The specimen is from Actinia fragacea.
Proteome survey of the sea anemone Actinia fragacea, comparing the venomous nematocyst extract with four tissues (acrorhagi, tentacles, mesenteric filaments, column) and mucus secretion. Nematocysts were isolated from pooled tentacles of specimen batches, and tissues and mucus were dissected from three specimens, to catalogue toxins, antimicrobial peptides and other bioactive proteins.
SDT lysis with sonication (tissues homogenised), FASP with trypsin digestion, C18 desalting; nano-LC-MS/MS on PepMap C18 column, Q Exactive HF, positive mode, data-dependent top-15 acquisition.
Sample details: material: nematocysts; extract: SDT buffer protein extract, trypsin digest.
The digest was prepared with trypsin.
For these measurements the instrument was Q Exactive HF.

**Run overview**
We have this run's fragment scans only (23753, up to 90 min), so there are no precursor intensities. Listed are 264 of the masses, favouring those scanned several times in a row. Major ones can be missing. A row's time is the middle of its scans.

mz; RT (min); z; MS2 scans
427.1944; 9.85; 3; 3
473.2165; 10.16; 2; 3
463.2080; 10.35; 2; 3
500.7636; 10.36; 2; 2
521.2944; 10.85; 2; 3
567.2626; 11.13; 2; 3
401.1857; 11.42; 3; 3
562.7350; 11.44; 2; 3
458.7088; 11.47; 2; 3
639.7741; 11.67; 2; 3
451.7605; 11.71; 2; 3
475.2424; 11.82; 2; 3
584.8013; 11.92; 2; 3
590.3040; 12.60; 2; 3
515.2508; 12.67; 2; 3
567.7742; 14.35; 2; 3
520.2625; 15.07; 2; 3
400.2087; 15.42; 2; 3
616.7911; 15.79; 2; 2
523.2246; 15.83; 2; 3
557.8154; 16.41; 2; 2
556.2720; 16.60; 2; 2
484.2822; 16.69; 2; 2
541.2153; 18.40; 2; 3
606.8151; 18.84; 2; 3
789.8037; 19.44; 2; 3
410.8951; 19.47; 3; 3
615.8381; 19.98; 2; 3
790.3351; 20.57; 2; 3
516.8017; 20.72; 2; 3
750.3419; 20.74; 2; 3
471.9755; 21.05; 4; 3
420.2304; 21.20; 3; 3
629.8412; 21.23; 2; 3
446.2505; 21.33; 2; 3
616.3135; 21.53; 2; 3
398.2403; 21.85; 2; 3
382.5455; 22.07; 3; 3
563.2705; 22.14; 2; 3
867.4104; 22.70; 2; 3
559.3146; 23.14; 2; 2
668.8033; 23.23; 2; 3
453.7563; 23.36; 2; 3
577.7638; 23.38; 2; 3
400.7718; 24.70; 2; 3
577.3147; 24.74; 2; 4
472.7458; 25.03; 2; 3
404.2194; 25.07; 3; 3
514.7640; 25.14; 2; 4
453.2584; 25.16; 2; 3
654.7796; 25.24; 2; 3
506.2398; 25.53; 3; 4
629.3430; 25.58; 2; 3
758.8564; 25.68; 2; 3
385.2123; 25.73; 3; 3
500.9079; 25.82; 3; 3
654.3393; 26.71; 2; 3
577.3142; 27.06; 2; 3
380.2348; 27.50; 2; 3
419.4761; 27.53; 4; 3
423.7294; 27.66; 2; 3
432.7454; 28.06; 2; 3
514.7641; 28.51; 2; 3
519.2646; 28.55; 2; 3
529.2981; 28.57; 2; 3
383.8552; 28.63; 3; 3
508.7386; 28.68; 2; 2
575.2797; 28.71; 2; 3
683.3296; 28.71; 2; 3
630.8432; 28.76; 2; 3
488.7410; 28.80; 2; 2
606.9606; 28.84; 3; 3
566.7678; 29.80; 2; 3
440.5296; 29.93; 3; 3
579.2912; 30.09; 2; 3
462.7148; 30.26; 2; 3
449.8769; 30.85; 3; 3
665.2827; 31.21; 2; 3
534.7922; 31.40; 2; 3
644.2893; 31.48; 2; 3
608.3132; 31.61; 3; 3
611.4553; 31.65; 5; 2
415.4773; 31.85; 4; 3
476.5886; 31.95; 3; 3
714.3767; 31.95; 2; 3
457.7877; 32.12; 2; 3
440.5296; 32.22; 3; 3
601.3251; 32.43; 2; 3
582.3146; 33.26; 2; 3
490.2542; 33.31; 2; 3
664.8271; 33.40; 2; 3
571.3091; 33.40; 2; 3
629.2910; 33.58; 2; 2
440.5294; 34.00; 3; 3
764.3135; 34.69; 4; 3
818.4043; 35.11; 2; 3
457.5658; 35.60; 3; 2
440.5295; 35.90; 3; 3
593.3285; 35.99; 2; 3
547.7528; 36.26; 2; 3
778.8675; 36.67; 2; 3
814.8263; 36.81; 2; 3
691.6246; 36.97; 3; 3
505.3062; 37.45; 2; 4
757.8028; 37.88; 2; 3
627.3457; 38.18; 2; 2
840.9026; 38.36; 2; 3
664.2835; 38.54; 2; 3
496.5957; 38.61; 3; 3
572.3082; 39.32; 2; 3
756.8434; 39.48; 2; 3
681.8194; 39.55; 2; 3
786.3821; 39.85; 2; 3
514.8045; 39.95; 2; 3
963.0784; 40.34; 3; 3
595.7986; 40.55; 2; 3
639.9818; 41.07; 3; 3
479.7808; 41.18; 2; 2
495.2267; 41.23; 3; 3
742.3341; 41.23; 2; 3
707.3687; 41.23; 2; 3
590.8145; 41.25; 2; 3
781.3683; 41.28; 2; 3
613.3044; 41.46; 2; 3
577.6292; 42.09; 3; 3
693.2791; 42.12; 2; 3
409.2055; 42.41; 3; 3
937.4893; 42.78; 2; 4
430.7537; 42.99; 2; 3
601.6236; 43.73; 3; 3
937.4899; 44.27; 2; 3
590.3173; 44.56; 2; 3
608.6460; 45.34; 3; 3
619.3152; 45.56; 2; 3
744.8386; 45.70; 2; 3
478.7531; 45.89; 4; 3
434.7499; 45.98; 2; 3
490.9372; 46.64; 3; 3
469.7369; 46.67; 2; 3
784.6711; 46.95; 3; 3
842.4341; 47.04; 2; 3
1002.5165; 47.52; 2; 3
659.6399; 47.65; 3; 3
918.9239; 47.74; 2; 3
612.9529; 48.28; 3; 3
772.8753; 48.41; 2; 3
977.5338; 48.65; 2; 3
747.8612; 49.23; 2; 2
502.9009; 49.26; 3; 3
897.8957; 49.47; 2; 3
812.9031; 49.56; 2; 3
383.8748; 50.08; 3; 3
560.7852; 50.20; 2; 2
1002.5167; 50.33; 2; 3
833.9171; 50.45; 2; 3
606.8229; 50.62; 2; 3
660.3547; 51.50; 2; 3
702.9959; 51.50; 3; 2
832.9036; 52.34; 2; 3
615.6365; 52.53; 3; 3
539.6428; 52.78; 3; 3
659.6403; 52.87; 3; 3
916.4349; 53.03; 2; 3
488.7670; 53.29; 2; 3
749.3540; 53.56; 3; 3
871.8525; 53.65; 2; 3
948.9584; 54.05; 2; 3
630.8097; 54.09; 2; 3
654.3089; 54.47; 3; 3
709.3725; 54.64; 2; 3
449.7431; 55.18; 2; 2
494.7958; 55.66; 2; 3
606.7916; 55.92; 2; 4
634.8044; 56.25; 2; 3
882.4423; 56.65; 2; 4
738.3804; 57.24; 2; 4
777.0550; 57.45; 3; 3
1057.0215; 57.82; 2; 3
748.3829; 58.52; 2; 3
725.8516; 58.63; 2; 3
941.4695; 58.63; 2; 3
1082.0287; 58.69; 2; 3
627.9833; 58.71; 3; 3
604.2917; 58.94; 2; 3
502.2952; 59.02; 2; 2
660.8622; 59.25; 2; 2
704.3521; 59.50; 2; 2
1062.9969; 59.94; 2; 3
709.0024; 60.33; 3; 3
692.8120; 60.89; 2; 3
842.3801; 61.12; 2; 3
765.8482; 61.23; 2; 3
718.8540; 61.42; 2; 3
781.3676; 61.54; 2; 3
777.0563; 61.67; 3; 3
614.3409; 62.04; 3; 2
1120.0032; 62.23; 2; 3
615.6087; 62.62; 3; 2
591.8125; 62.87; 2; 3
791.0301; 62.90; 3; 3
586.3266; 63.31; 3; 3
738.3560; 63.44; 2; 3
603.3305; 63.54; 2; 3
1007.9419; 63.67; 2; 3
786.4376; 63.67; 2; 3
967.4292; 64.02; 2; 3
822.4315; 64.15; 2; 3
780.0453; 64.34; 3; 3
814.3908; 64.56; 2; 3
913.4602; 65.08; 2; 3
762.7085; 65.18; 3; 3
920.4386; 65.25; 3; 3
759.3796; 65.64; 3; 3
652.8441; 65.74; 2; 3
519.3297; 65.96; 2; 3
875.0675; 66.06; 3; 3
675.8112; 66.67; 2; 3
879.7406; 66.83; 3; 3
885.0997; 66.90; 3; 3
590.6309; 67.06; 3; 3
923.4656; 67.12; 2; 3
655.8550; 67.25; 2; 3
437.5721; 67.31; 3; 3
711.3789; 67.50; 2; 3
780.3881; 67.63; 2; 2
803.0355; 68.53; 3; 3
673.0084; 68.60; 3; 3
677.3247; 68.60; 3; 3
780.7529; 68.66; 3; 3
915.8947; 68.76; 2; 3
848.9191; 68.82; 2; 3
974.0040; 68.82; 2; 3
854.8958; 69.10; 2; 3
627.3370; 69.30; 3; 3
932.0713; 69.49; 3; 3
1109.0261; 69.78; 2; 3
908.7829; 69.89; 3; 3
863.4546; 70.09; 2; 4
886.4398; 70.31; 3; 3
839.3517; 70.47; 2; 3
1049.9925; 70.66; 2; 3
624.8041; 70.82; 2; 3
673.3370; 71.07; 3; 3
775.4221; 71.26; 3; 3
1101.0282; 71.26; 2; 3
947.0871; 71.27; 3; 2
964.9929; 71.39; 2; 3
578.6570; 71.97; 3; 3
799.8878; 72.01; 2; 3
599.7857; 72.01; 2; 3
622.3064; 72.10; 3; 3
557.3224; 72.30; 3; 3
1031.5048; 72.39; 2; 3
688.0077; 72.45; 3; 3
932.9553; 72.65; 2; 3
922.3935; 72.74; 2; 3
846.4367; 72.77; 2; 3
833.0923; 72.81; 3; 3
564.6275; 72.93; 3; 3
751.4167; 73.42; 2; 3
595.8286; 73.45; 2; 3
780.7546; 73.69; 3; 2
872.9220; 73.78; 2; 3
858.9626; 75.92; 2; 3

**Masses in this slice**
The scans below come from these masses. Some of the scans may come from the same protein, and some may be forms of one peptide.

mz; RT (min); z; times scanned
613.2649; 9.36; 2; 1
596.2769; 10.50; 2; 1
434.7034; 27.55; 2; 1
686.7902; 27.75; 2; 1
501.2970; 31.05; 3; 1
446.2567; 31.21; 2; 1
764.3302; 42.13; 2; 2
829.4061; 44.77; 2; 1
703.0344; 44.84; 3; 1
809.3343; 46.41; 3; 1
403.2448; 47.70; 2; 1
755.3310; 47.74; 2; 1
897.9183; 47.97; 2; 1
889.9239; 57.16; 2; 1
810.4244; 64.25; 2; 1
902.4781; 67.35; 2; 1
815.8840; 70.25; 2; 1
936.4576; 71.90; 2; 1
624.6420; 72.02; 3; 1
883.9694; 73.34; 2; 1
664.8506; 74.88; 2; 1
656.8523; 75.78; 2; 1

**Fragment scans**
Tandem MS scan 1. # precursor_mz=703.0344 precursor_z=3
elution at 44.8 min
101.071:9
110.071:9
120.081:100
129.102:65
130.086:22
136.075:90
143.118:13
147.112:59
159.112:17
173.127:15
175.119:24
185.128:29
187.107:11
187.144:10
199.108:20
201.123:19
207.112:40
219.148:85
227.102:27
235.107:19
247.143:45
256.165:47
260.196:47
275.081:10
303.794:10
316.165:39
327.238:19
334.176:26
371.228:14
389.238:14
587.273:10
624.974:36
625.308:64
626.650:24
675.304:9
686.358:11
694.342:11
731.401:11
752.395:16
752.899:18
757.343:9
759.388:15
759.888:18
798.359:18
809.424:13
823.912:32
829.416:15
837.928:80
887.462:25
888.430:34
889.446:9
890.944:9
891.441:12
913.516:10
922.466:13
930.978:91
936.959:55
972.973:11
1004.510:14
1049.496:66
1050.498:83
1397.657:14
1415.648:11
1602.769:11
Fragment assignments: 147.112 y1, 260.196 y2, 389.238 y3, 752.395 y13++, 809.424 y14++, 837.928 y15++, 887.462 y16++, 930.978 y17++, 1004.510 y18++, 247.143 b2, 334.176 b3, 129.102 y1-H2O, 130.086 y1-NH3, 371.228 y3-H2O, 829.416 y15-NH3++, 922.466 y17-NH3++, 316.165 b3-H2O, 219.148 a2, 159.112 int. SV-CO, 185.128 int. AI, 187.107 int. SV, 207.112 int. FS-CO, 235.107 int. FS, 101.071 imm Q, 120.081 imm F, 136.075 imm Y, 752.899 y13++ isotope
Sequence: VFSVGNSYQGRPQNAIEIK 0.99
From: Carboxypeptidase B-like (LOC116293333, A0A6P8HLJ0, Actinia tenebrosa)

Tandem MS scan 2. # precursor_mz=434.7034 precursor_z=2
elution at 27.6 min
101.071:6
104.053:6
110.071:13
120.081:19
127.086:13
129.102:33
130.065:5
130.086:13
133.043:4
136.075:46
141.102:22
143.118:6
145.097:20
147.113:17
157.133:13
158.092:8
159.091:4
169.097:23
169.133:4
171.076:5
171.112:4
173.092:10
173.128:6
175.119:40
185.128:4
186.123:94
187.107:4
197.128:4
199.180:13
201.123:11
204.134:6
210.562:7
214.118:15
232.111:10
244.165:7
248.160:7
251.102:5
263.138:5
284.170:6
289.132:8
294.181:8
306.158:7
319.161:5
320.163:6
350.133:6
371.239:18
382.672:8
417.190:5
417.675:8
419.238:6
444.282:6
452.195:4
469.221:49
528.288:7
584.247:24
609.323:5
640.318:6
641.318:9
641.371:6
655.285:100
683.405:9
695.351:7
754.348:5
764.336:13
Fragment assignments: 175.119 y1, 306.158 y2, 469.221 y3, 584.247 y4, 655.285 y5, 754.348 y6, 214.118 b2, 158.092 y1-NH3, 289.132 y2-NH3, 452.195 y3-NH3, 186.123 a2, 143.118 int. VA-CO, 171.112 int. VA, 350.133 int. ADY, 104.053 imm M, 136.075 imm Y
Sequence: NVADYMR 0.99
From: Carboxypeptidase B-like (LOC116293333, A0A6P8HLJ0, Actinia tenebrosa)

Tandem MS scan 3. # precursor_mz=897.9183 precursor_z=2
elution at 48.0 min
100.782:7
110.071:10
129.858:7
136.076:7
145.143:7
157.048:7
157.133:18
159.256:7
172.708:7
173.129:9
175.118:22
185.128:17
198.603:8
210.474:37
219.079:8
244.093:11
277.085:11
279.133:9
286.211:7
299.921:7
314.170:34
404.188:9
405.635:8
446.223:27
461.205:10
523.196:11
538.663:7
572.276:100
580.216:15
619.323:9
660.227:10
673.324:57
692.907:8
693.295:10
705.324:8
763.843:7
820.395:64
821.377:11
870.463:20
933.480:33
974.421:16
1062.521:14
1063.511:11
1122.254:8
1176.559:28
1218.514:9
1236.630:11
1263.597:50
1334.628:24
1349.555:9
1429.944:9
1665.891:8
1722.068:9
Fragment assignments: 175.118 y1, 404.188 y4, 572.276 y6, 673.324 y7, 820.395 y8, 933.480 y9, 1062.521 y10, 1176.559 y11, 1263.597 y12, 1334.628 y13, 185.128 b2, 314.170 b3, 461.205 b4, 157.133 a2, 219.079 int. M(ox)A, 244.093 int. NE, 277.085 int. EM(ox)
Sequence: ALEM(ox)ASNELFTPAGGDR 0.99
From: Coadhesin-like (LOC116298718, A0A6P8I726, Actinia tenebrosa)

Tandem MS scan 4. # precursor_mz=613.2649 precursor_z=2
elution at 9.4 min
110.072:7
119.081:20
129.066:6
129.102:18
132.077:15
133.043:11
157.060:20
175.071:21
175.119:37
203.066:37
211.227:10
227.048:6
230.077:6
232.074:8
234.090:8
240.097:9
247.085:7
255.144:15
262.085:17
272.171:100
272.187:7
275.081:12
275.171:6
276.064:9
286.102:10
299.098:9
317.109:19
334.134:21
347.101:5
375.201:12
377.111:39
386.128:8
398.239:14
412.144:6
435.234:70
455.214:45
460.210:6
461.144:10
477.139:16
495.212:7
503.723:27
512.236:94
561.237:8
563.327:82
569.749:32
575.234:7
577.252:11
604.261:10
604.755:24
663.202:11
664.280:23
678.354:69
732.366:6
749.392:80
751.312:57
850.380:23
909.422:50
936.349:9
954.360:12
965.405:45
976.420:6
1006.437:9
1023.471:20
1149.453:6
Fragment assignments: 175.119 y1, 272.171 y2, 435.234 y3, 563.327 y4, 678.354 y5, 749.392 y6, 375.201 y6++, 909.422 y7, 455.214 y7++, 1023.471 y8, 512.236 y8++, 569.749 y9++, 203.066 b2, 317.109 b3, 477.139 b4, 663.202 b6, 954.360 b8, 255.144 y2-NH3, 732.366 y6-NH3, 1006.437 y8-NH3, 503.723 y8-NH3++, 561.237 y9-NH3++, 299.098 b3-H2O, 936.349 b8-H2O, 175.071 a2, 604.261 precursor-H2O++, 604.755 precursor-NH3++, 230.077 int. DN, 232.074 int. C(cam)A, 247.085 int. NC(cam)-CO, 275.081 int. NC(cam), 347.101 int. C(cam)AD, 461.144 int. DNC(cam)A, 133.043 imm C(cam)
Sequence: SDNC(cam)ADKYPR 0.99
From: Uncharacterized protein LOC116306328 (LOC116306328, A0A6P8IYH9, Actinia tenebrosa)

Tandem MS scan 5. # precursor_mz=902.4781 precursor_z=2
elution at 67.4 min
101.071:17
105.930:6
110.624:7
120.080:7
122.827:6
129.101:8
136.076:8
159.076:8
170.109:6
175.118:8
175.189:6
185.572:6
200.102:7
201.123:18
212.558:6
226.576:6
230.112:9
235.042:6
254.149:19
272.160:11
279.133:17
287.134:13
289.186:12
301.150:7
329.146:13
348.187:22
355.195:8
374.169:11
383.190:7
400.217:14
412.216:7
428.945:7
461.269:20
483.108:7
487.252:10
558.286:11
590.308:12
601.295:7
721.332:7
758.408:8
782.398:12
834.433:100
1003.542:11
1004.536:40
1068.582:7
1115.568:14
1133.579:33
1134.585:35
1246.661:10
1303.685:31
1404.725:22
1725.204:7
Fragment assignments: 348.187 y3, 461.269 y4, 590.308 y5, 834.433 y7, 1004.536 y9, 1133.579 y10, 1246.661 y11, 1303.685 y12, 1404.725 y13, 201.123 b2, 272.160 b3, 400.217 b4, 558.286 b6, 129.101 y1-H2O, 1115.568 y10-H2O, 254.149 b3-H2O, 383.190 b4-NH3, 782.398 b8-H2O, 159.076 int. SA, 200.102 int. AQ, 230.112 int. QT, 287.134 int. SAQ, 301.150 int. AQT, 374.169 int. PFE, 487.252 int. LPFE, 601.295 int. PFEIN, 101.071 imm Q, 120.080 imm F, 1134.585 y10 isotope
Sequence: LSAQTGIEGLPFEINSK 0.99
From: Multivesicular body subunit 12B-like (LOC116300794, A0A6P8IFS0, Actinia tenebrosa)

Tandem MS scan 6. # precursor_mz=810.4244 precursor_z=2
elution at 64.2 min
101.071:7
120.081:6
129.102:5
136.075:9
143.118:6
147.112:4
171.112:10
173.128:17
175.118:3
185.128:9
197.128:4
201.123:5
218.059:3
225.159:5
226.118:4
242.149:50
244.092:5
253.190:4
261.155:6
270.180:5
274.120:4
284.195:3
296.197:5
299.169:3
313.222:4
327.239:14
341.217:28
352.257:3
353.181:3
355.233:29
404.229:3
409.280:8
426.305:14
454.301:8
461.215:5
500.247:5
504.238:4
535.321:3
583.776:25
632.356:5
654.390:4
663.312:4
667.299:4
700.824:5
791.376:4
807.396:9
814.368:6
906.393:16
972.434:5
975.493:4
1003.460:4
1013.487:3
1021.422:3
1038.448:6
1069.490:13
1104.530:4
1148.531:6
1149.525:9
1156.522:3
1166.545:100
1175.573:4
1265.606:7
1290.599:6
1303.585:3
Fragment assignments: 147.112 y1, 261.155 y2, 504.238 y5, 667.299 y6, 814.368 y7, 972.434 y9, 1069.490 y10, 1166.545 y11, 583.776 y11++, 1265.606 y12, 171.112 b2, 242.149 b3, 355.233 b4, 454.301 b5, 129.102 y1-H2O, 1148.531 y11-H2O, 1149.525 y11-NH3, 143.118 a2, 327.239 a4, 426.305 a5, 185.128 int. IA, 197.128 int. VP, 244.092 int. GAD, 284.195 int. ALV, 353.181 int. PPSA, 500.247 int. PPSAF, 663.312 int. PPSAFY, 120.081 imm F, 136.075 imm Y
Sequence: GIALVPPSAFYGADNK 0.99
From: Kynurenine--oxoglutarate transaminase 3-like (LOC116293035, A0A6P8HMP6, Actinia tenebrosa)

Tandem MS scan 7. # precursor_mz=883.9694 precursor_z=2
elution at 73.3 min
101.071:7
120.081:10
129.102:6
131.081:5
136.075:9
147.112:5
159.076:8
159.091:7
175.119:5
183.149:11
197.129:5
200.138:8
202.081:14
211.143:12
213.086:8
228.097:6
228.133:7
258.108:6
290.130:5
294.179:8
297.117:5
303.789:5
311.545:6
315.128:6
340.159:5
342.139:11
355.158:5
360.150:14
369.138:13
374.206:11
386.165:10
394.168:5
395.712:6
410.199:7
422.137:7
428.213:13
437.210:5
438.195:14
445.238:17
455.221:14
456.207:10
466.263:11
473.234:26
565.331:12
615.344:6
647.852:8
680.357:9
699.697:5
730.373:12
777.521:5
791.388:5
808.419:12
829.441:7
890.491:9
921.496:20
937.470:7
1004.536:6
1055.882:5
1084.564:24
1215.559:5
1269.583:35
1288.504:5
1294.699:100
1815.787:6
Fragment assignments: 147.112 y1, 294.179 y2, 466.263 y4, 565.331 y5, 680.357 y6, 808.419 y7, 921.496 y8, 1084.564 y9, 1294.699 y11, 647.852 y11++, 159.076 b2, 360.150 b4, 473.234 b5, 129.102 y1-H2O, 791.388 y7-NH3, 228.097 b3-H2O, 342.139 b4-H2O, 455.221 b5-H2O, 456.207 b5-NH3, 131.081 a2, 445.238 a5, 183.149 int. LP-CO, 200.138 int. NL-CO, 202.081 int. SN, 211.143 int. LP, 228.133 int. NL, 374.206 int. PIY, 615.344 int. PIYIQ, 730.373 int. PIYIQD, 101.071 imm Q, 120.081 imm F, 136.075 imm Y
Sequence: GTSNLPIYIQDVATFK 0.99
From: Insulin-degrading enzyme (LOC116308795, A0A6P8J619, Actinia tenebrosa)

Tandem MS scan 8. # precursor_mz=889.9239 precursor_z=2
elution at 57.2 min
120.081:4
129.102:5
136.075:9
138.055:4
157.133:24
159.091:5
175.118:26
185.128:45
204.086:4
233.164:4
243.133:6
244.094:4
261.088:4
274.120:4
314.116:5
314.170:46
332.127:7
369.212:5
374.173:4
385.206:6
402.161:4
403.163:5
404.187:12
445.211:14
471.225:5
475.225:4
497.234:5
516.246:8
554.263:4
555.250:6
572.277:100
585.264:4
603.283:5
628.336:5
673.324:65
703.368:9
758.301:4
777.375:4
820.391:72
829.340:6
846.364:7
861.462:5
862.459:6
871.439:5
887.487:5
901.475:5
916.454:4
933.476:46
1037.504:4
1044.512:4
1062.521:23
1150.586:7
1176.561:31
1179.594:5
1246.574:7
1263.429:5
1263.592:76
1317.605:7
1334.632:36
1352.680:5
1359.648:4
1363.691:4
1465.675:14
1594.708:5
Against scan 3, the neutral mass is about 15.99 Da lighter. Shared peaks include that scan's y6, y7, y8, y9, y10, y11, y12 and y13. Shifted by that mass: scan 3's b4 to 445.211.
Fragment assignments: 175.118 y1, 404.187 y4, 475.225 y5, 572.277 y6, 673.324 y7, 820.391 y8, 933.476 y9, 1062.521 y10, 1176.561 y11, 1263.592 y12, 1334.632 y13, 1465.675 y14, 1594.708 y15, 185.128 b2, 314.170 b3, 445.211 b4, 516.246 b5, 603.283 b6, 846.364 b8, 554.263 y6-H2O, 555.250 y6-NH3, 916.454 y9-NH3, 1044.512 y10-H2O, 1246.574 y12-NH3, 1317.605 y13-NH3, 585.264 b6-H2O, 829.340 b8-NH3, 157.133 a2, 243.133 int. LE, 244.094 int. NE, 261.088 int. EM, 314.116 int. EMA-H2O, 332.127 int. EMA, 374.173 int. LEM, 402.161 int. ASNE, 120.081 imm F
Sequence: ALEMASNELFTPAGGDR 0.99
From: Coadhesin-like (LOC116298718, A0A6P8I726, Actinia tenebrosa)

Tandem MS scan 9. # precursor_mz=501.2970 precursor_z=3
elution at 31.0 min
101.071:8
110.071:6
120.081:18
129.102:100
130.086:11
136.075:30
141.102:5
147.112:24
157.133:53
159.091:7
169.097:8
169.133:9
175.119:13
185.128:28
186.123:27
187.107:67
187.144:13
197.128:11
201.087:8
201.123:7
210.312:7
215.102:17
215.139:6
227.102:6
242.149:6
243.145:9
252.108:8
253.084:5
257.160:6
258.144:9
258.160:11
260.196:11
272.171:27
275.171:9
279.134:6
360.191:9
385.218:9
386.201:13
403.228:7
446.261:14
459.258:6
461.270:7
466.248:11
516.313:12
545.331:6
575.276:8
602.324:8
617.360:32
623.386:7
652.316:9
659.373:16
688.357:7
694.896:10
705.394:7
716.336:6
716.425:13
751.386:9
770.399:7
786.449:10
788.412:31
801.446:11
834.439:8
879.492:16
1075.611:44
Fragment assignments: 147.112 y1, 275.171 y2, 403.228 y3, 516.313 y4, 617.360 y5, 716.425 y6, 879.492 y7, 1075.611 y9, 659.373 y12++, 694.896 y13++, 185.128 b2, 242.149 b3, 623.386 b7, 786.449 b8, 129.102 y1-H2O, 130.086 y1-NH3, 257.160 y2-H2O, 258.144 y2-NH3, 386.201 y3-NH3, 385.218 b8-NH3++, 157.133 a2, 243.145 int. GGK, 360.191 int. PVY, 459.258 int. PVYV, 101.071 imm Q, 136.075 imm Y
Sequence: LAGGKPVYVTLQQK 0.99
From: Kynurenine--oxoglutarate transaminase 3-like (LOC116293035, A0A6P8HMP6, Actinia tenebrosa)

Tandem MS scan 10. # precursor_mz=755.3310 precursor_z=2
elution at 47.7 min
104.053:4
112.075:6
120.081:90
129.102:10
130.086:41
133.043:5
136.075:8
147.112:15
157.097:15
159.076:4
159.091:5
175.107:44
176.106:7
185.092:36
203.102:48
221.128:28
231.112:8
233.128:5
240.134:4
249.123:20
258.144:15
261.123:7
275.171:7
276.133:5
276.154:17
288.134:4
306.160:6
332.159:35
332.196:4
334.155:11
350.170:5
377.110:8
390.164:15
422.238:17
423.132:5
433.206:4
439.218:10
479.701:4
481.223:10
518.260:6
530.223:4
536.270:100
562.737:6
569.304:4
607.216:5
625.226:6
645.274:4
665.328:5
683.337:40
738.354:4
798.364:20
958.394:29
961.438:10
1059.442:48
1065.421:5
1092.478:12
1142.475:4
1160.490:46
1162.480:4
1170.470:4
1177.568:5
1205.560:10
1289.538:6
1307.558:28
Fragment assignments: 147.112 y1, 276.154 y2, 439.218 y3, 536.270 y4, 683.337 y5, 798.364 y6, 958.394 y7, 479.701 y7++, 1059.442 y8, 530.223 y8++, 1160.490 y9, 1307.558 y10, 203.102 b2, 350.170 b3, 129.102 y1-H2O, 130.086 y1-NH3, 258.144 y2-H2O, 518.260 y4-H2O, 665.328 y5-H2O, 1142.475 y9-H2O, 1289.538 y10-H2O, 645.274 y10-H2O++, 185.092 b2-H2O, 332.159 b3-H2O, 433.206 b4-H2O, 175.107 a2, 221.128 int. TF-CO, 231.112 int. TF-H2O, 233.128 int. PY-CO, 249.123 int. TF, 261.123 int. PY, 377.110 int. TC(cam)D, 390.164 int. PYE, 423.132 int. C(cam)DF, 120.081 imm F, 133.043 imm C(cam), 136.075 imm Y
Sequence: TTFTTC(cam)DFPYEK 0.99
From: Coadhesin-like (LOC116298718, A0A6P8I726, Actinia tenebrosa)

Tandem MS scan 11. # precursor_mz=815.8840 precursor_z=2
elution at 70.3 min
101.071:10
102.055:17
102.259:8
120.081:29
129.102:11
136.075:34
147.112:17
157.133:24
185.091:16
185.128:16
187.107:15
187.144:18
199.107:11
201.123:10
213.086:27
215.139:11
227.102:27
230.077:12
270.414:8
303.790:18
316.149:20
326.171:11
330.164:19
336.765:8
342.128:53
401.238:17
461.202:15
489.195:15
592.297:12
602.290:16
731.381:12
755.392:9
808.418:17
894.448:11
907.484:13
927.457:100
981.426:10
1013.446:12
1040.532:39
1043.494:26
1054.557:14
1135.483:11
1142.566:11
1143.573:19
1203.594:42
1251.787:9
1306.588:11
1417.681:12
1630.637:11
Fragment assignments: 147.112 y1, 1043.494 y8, 1142.566 y9, 213.086 b2, 342.128 b3, 489.195 b4, 129.102 y1-H2O, 185.091 a2, 461.202 a4, 101.071 imm Q, 102.055 imm E, 120.081 imm F, 136.075 imm Y
Sequence: DPEFVFYDQLETK 0.75; else anything else 0.25
From: Nicalin (LOC116306503, A0A6P8IZ24, Actinia tenebrosa), if the peptide is right

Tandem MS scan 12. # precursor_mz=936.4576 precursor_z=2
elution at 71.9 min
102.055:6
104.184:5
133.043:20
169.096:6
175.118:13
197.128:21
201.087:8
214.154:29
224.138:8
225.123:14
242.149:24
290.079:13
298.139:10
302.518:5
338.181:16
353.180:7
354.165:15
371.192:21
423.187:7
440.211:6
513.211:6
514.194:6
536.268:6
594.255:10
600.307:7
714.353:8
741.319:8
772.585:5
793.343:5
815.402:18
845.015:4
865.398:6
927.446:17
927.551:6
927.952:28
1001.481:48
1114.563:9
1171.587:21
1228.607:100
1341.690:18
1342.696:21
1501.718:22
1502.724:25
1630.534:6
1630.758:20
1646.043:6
Fragment assignments: 175.118 y1, 338.181 y2, 600.307 y4, 714.353 y5, 815.402 y6, 1001.481 y7, 1114.563 y8, 1171.587 y9, 1228.607 y10, 1341.690 y11, 1501.718 y12, 1630.758 y13, 242.149 b2, 371.192 b3, 224.138 b2-H2O, 225.123 b2-NH3, 353.180 b3-H2O, 354.165 b3-NH3, 513.211 b4-H2O, 514.194 b4-NH3, 741.319 b7-NH3, 214.154 a2, 927.446 precursor-H2O++, 290.079 int. EC(cam), 102.055 imm E, 133.043 imm C(cam), 927.952 precursor-H2O++ isotope, 1342.696 y11 isotope, 1502.724 y12 isotope
Sequence: QLEC(cam)IGGIWTNYVYR 0.99
From: Coadhesin-like (LOC116298718, A0A6P8I726, Actinia tenebrosa)

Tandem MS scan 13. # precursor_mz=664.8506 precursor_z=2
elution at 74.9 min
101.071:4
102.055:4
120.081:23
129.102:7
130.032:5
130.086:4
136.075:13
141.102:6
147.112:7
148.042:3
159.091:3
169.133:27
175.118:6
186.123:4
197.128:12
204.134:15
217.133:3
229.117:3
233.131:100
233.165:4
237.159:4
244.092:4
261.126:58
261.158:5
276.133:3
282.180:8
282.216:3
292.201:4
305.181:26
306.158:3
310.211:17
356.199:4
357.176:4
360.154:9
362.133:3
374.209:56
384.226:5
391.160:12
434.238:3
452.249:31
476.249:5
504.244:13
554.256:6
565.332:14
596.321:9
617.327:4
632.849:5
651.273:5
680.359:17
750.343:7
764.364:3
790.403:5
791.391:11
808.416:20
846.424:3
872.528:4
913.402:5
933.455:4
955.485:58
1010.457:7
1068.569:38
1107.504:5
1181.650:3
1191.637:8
Fragment assignments: 147.112 y1, 204.134 y2, 305.181 y3, 452.249 y4, 565.332 y5, 680.359 y6, 808.416 y7, 955.485 y8, 1068.569 y9, 1181.650 y10, 261.126 b2, 374.209 b3, 764.364 b6, 129.102 y1-H2O, 130.086 y1-NH3, 186.123 y2-H2O, 434.238 y4-H2O, 790.403 y7-H2O, 791.391 y7-NH3, 197.128 b2-CH4SO, 310.211 b3-CH4SO, 356.199 b3-H2O, 233.131 a2, 632.849 precursor-CH4SO++, 229.117 int. DI, 233.165 int. LF-CO, 244.092 int. QD, 261.158 int. LF, 276.133 int. FQ, 357.176 int. QDI, 391.160 int. FQD, 504.244 int. LFQD, 101.071 imm Q, 120.081 imm F
Sequence: M(ox)LLFQDIFTGK 0.99
From: Translationally-controlled tumor protein homolog (LOC116291963, A0A6P8HQX1, Actinia tenebrosa)

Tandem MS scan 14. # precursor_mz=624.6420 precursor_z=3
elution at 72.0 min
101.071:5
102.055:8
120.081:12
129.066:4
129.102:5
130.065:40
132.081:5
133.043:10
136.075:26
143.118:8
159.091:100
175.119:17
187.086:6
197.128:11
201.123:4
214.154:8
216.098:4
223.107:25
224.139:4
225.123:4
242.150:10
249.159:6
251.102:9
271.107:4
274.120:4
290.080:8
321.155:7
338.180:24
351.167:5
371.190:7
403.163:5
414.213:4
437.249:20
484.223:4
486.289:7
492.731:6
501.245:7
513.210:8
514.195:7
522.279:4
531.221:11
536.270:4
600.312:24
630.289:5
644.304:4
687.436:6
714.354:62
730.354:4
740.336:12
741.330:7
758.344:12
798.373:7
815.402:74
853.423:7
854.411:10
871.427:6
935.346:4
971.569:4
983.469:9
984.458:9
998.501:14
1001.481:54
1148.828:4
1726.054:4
The same neutral mass as scan 12, in a different charge state and at about the same time. The peaks in common include scan 12's b2, b3, y1, y2, y4, y5, y6 and y7.
Fragment assignments: 175.119 y1, 338.180 y2, 437.249 y3, 600.312 y4, 714.354 y5, 815.402 y6, 1001.481 y7, 501.245 y7++, 242.150 b2, 371.190 b3, 531.221 b4, 644.304 b5, 758.344 b7, 871.427 b8, 321.155 y2-NH3, 798.373 y6-NH3, 983.469 y7-H2O, 984.458 y7-NH3, 492.731 y7-NH3++, 224.139 b2-H2O, 225.123 b2-NH3, 513.210 b4-H2O, 514.195 b4-NH3, 740.336 b7-H2O, 853.423 b8-H2O, 854.411 b8-NH3, 101.071 a1, 214.154 a2, 730.354 a7, 216.098 int. TN, 274.120 int. C(cam)I, 290.080 int. EC(cam), 403.163 int. LEC(cam), 414.213 int. GGIW, 102.055 imm E, 133.043 imm C(cam), 136.075 imm Y, 159.091 imm W
Sequence: QLEC(cam)IGGIWTNYVYR 0.99
From: Coadhesin-like (LOC116298718, A0A6P8I726, Actinia tenebrosa)

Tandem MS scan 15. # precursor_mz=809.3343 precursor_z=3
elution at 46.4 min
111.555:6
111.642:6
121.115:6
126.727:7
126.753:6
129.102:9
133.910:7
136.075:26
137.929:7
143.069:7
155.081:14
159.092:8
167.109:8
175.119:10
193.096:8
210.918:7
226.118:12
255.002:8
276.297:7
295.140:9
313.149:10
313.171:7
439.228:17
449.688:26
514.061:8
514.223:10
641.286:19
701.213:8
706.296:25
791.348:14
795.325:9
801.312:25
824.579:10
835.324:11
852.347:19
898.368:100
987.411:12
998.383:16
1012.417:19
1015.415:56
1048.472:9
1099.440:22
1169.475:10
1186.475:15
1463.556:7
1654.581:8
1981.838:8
Fragment assignments: 175.119 y1, 439.228 y3, 641.286 y5, 801.312 y6, 898.368 y7, 449.688 y7++, 1012.417 y8, 1099.440 y9, 1186.475 y10, 706.296 y13++, 795.325 b6, 852.347 b7, 1015.415 b8, 1169.475 b10, 835.324 b7-NH3, 998.383 b8-NH3, 987.411 a8, 155.081 int. PG, 226.118 int. PGA, 313.149 int. PGAS, 514.223 int. PGASSN, 136.075 imm Y, 159.092 imm W
Sequence: NWGHNWGYPGASSNPC(cam)SDTYR 0.90
From: Carboxypeptidase B-like (LOC116293333, A0A6P8HLJ0, Actinia tenebrosa)

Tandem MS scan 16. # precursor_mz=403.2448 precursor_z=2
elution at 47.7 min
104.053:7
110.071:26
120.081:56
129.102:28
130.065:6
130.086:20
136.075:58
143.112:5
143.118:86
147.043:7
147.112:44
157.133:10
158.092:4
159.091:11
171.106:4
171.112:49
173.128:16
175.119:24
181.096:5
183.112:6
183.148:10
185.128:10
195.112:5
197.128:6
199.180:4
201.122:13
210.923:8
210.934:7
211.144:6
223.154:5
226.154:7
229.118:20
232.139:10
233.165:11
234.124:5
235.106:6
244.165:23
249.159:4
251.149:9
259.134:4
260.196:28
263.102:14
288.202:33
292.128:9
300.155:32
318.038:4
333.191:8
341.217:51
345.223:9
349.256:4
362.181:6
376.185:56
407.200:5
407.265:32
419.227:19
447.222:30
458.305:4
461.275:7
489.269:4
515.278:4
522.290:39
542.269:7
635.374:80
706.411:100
Fragment assignments: 147.112 y1, 260.196 y2, 407.265 y3, 522.290 y4, 635.374 y5, 706.411 y6, 171.112 b2, 129.102 y1-H2O, 130.086 y1-NH3, 143.118 a2, 157.133 int. AI-CO, 185.128 int. AI, 201.122 int. ID-CO, 229.118 int. ID, 235.106 int. DF-CO, 263.102 int. DF, 300.155 int. AID, 376.185 int. IDF, 447.222 int. AIDF, 489.269 int. IDFI, 120.081 imm F
Sequence: VAIDFIK 0.99
From: Coadhesin-like (LOC116298718, A0A6P8I726, Actinia tenebrosa)

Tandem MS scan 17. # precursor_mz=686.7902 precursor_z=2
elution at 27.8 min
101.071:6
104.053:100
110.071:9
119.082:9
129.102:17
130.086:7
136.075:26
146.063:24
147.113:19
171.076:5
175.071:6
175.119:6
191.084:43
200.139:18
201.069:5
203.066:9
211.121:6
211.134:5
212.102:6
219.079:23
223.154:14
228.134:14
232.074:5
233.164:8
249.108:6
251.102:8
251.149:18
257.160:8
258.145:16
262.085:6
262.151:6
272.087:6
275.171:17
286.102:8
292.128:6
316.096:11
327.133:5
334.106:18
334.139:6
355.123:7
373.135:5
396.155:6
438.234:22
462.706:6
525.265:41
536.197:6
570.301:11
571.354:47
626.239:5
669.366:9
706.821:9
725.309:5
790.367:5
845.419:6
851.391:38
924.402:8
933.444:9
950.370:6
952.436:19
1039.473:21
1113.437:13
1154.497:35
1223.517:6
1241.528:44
Fragment assignments: 147.113 y1, 275.171 y2, 438.234 y3, 525.265 y4, 851.391 y6, 952.436 y7, 1039.473 y8, 1154.497 y9, 1241.528 y10, 219.079 b2, 334.106 b3, 129.102 y1-H2O, 130.086 y1-NH3, 257.160 y2-H2O, 258.145 y2-NH3, 1223.517 y10-H2O, 201.069 b2-H2O, 316.096 b3-H2O, 191.084 a2, 175.071 int. SD-CO, 203.066 int. SD, 251.102 int. YS, 292.128 int. YQ, 327.133 int. YY, 101.071 imm Q, 104.053 imm M, 136.075 imm Y
Sequence: MSDSTYYSYQK 0.99
From: Coadhesin-like (LOC116298718, A0A6P8I726, Actinia tenebrosa)

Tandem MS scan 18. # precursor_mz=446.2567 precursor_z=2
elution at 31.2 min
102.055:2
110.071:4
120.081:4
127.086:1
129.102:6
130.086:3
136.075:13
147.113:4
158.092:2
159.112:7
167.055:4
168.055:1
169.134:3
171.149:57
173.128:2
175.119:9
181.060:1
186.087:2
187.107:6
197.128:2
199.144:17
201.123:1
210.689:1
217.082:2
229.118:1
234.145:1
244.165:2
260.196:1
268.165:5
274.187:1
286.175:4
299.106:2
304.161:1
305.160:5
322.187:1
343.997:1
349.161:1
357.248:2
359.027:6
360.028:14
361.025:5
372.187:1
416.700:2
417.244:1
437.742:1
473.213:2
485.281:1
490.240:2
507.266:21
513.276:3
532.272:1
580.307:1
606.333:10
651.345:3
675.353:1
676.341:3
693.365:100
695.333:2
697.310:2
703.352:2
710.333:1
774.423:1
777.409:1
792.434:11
Fragment assignments: 175.119 y1, 322.187 y2, 507.266 y4, 606.333 y5, 693.365 y6, 792.434 y7, 199.144 b2, 286.175 b3, 158.092 y1-NH3, 305.160 y2-NH3, 490.240 y4-NH3, 675.353 y6-H2O, 676.341 y6-NH3, 774.423 y7-H2O, 268.165 b3-H2O, 171.149 a2, 437.742 precursor-NH3++, 159.112 int. VS-CO, 186.087 int. GQ, 187.107 int. VS, 372.187 int. SVGQ, 120.081 imm F
Sequence: VVSVGQFR 0.99
From: Vacuolar protein sorting-associated protein 29 (LOC116298841, A0A6P8I7I8, Actinia tenebrosa)

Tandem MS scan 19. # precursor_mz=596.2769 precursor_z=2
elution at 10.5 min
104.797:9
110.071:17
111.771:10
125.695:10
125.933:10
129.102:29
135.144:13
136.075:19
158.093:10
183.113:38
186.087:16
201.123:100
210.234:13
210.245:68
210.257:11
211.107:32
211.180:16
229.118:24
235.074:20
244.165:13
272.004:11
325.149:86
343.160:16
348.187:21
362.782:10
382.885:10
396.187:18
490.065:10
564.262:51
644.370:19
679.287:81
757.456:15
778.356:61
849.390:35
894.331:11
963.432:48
Fragment assignments: 348.187 y3, 564.262 y5, 679.287 y6, 778.356 y7, 849.390 y8, 963.432 y9, 229.118 b2, 343.160 b3, 129.102 y1-H2O, 211.107 b2-H2O, 325.149 b3-H2O, 396.187 b4-H2O, 201.123 a2, 158.093 int. NA-CO, 186.087 int. NA
Sequence: EVNAVDSENSK 0.99
From: Insulin-degrading enzyme (LOC116308795, A0A6P8J619, Actinia tenebrosa)

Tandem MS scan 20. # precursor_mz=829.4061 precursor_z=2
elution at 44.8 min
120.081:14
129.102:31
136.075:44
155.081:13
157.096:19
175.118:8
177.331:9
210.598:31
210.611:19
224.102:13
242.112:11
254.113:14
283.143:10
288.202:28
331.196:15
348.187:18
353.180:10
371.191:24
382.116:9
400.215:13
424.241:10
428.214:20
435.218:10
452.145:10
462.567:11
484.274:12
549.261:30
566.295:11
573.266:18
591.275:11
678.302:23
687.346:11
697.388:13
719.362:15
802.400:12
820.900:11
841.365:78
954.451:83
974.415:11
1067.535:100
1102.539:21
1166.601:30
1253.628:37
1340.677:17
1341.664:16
Fragment assignments: 348.187 y4, 435.218 y5, 549.261 y6, 678.302 y7, 841.365 y8, 954.451 y9, 1067.535 y10, 1166.601 y11, 1253.628 y12, 1340.677 y13, 719.362 y14++, 591.275 b6, 129.102 y1-H2O, 573.266 b6-H2O, 155.081 int. GP, 224.102 int. GPS-H2O, 242.112 int. GPS, 371.191 int. PSSV, 484.274 int. PSSVI, 136.075 imm Y
Sequence: YGPSSVIIYENSGGSK 0.99
From: Carboxypeptidase B-like (LOC116293333, A0A6P8HLJ0, Actinia tenebrosa)

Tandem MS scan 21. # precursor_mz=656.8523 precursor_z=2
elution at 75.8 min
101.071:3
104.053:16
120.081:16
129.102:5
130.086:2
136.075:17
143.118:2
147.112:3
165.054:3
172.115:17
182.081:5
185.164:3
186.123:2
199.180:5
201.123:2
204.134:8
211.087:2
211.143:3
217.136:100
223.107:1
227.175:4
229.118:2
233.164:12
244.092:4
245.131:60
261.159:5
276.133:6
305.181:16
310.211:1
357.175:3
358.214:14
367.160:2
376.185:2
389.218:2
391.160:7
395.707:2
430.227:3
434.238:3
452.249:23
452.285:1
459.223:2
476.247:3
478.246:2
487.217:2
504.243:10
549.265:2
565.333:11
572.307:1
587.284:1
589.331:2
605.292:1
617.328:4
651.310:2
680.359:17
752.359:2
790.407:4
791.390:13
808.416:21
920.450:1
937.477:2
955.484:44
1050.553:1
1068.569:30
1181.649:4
Relative to scan 13, the neutral mass is about 16.00 Da lighter. The peaks in common include scan 13's y3, y4, y5, y6, y7, y8, y9 and y10. Moved by the same mass: that scan's b2 to 245.131, b3 to 358.214.
Fragment assignments: 147.112 y1, 204.134 y2, 305.181 y3, 452.249 y4, 565.333 y5, 680.359 y6, 808.416 y7, 955.484 y8, 478.246 y8++, 1068.569 y9, 1181.649 y10, 245.131 b2, 358.214 b3, 129.102 y1-H2O, 130.086 y1-NH3, 186.123 y2-H2O, 434.238 y4-H2O, 790.407 y7-H2O, 791.390 y7-NH3, 395.707 y7-H2O++, 937.477 y8-H2O, 1050.553 y9-H2O, 217.136 a2, 199.180 int. LL-CO, 201.123 int. DI-CO, 227.175 int. LL, 229.118 int. DI, 233.164 int. LF-CO, 244.092 int. QD, 261.159 int. LF, 276.133 int. FQ, 357.175 int. QDI, 376.185 int. DIF, 389.218 int. LFQ, 391.160 int. FQD, 504.243 int. LFQD, 101.071 imm Q, 104.053 imm M, 120.081 imm F
Sequence: MLLFQDIFTGK 0.99
From: Translationally-controlled tumor protein homolog (LOC116291963, A0A6P8HQX1, Actinia tenebrosa)

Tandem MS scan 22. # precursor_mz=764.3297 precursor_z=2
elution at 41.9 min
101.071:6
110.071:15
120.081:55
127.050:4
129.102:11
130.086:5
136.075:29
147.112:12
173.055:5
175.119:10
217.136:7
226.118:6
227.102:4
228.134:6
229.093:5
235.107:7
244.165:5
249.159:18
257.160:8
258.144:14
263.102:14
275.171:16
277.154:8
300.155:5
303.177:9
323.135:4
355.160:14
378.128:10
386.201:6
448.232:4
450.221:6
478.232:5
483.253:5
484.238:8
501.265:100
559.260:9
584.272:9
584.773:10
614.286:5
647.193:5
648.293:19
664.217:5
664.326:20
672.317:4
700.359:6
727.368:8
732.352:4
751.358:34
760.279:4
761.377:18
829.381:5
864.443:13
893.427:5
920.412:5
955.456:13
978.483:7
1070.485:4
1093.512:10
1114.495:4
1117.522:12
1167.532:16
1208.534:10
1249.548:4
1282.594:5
Fragment assignments: 147.112 y1, 275.171 y2, 501.265 y4, 664.326 y5, 751.358 y6, 864.443 y7, 978.483 y8, 1093.512 y9, 1208.534 y10, 173.055 b2, 664.217 b6, 129.102 y1-H2O, 130.086 y1-NH3, 257.160 y2-H2O, 258.144 y2-NH3, 386.201 y3-H2O, 483.253 y4-H2O, 484.238 y4-NH3, 647.193 b6-NH3, 760.279 b7-NH3, 227.102 int. PE, 228.134 int. NL, 235.107 int. DF-CO, 263.102 int. DF, 355.160 int. PEQ, 378.128 int. DFD, 101.071 imm Q, 120.081 imm F, 136.075 imm Y
Sequence: GDFDDNLSYPEQK 0.90
From: Vacuolar protein sorting-associated protein 29 (LOC116298841, A0A6P8I7I8, Actinia tenebrosa)
Likely co-fragmented peptide: YLNNKFDLNPDGHLSEEQR [z=3] - 175.119 y1, 277.154 b2, 303.177 y2, 648.293 y5, 761.377 y6, 955.456 y8, 1070.485 y9, 1167.532 y10

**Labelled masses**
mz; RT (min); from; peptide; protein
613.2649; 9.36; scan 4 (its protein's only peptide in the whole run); SDNC(cam)ADKYPR; Uncharacterized protein LOC116306328 (A0A6P8IYH9) (rests on one peptide)
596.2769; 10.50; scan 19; EVNAVDSENSK; Insulin-degrading enzyme (A0A6P8J619)
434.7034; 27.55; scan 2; NVADYMR; Carboxypeptidase B-like (A0A6P8HLJ0)
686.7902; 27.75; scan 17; MSDSTYYSYQK; Coadhesin-like (A0A6P8I726)
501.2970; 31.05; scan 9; LAGGKPVYVTLQQK; Kynurenine--oxoglutarate transaminase 3-like (A0A6P8HMP6)
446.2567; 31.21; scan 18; VVSVGQFR; Vacuolar protein sorting-associated protein 29 (A0A6P8I7I8)
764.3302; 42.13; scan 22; GDFDDNLSYPEQK; Vacuolar protein sorting-associated protein 29 (A0A6P8I7I8)
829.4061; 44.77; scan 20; YGPSSVIIYENSGGSK; Carboxypeptidase B-like (A0A6P8HLJ0)
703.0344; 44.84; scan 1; VFSVGNSYQGRPQNAIEIK; Carboxypeptidase B-like (A0A6P8HLJ0)
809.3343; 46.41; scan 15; NWGHNWGYPGASSNPC(cam)SDTYR; Carboxypeptidase B-like (A0A6P8HLJ0)
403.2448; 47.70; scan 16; VAIDFIK; Coadhesin-like (A0A6P8I726)
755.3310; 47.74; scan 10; TTFTTC(cam)DFPYEK; Coadhesin-like (A0A6P8I726)
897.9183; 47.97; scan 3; ALEM(ox)ASNELFTPAGGDR; Coadhesin-like (A0A6P8I726)
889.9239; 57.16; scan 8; ALEMASNELFTPAGGDR; Coadhesin-like (A0A6P8I726)
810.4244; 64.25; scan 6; GIALVPPSAFYGADNK; Kynurenine--oxoglutarate transaminase 3-like (A0A6P8HMP6)
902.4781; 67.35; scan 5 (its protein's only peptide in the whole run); LSAQTGIEGLPFEINSK; Multivesicular body subunit 12B-like (A0A6P8IFS0) (rests on one peptide)
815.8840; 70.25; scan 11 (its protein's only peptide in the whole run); DPEFVFYDQLETK (uncertain); Nicalin (A0A6P8IZ24), if the peptide is right (rests on one peptide)
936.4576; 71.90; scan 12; QLEC(cam)IGGIWTNYVYR; Coadhesin-like (A0A6P8I726)
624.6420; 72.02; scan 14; QLEC(cam)IGGIWTNYVYR; Coadhesin-like (A0A6P8I726)
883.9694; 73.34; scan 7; GTSNLPIYIQDVATFK; Insulin-degrading enzyme (A0A6P8J619)
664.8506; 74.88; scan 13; M(ox)LLFQDIFTGK; Translationally-controlled tumor protein homolog (A0A6P8HQX1)
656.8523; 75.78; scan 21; MLLFQDIFTGK; Translationally-controlled tumor protein homolog (A0A6P8HQX1)

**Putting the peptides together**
- Scans 1, 2, 15 and 20: 4 peptides of Carboxypeptidase B-like (LOC116293333, A0A6P8HLJ0, Actinia tenebrosa). These scans cover residues 141-159, 258-278, 290-296 and 354-369 of its 421 residues.
- Scans 3, 8, 10, 12, 14, 16 and 17: 5 peptides of Coadhesin-like (LOC116298718, A0A6P8I726, Actinia tenebrosa). These scans cover residues 22-33, 139-153, 249-255, 285-295 and 315-331 of its 415 residues.
- Scans 6 and 9: 2 peptides of Kynurenine--oxoglutarate transaminase 3-like (LOC116293035, A0A6P8HMP6, Actinia tenebrosa). These scans cover residues 189-202 and 427-442 of its 472 residues.
- Scans 7 and 19: 2 peptides of Insulin-degrading enzyme (LOC116308795, A0A6P8J619, Actinia tenebrosa). These scans cover residues 139-149 and 818-833 of its 854 residues.
- Scans 18 and 22: 2 peptides of Vacuolar protein sorting-associated protein 29 (LOC116298841, A0A6P8I7I8, Actinia tenebrosa). These scans cover residues 61-81 of its 182 residues.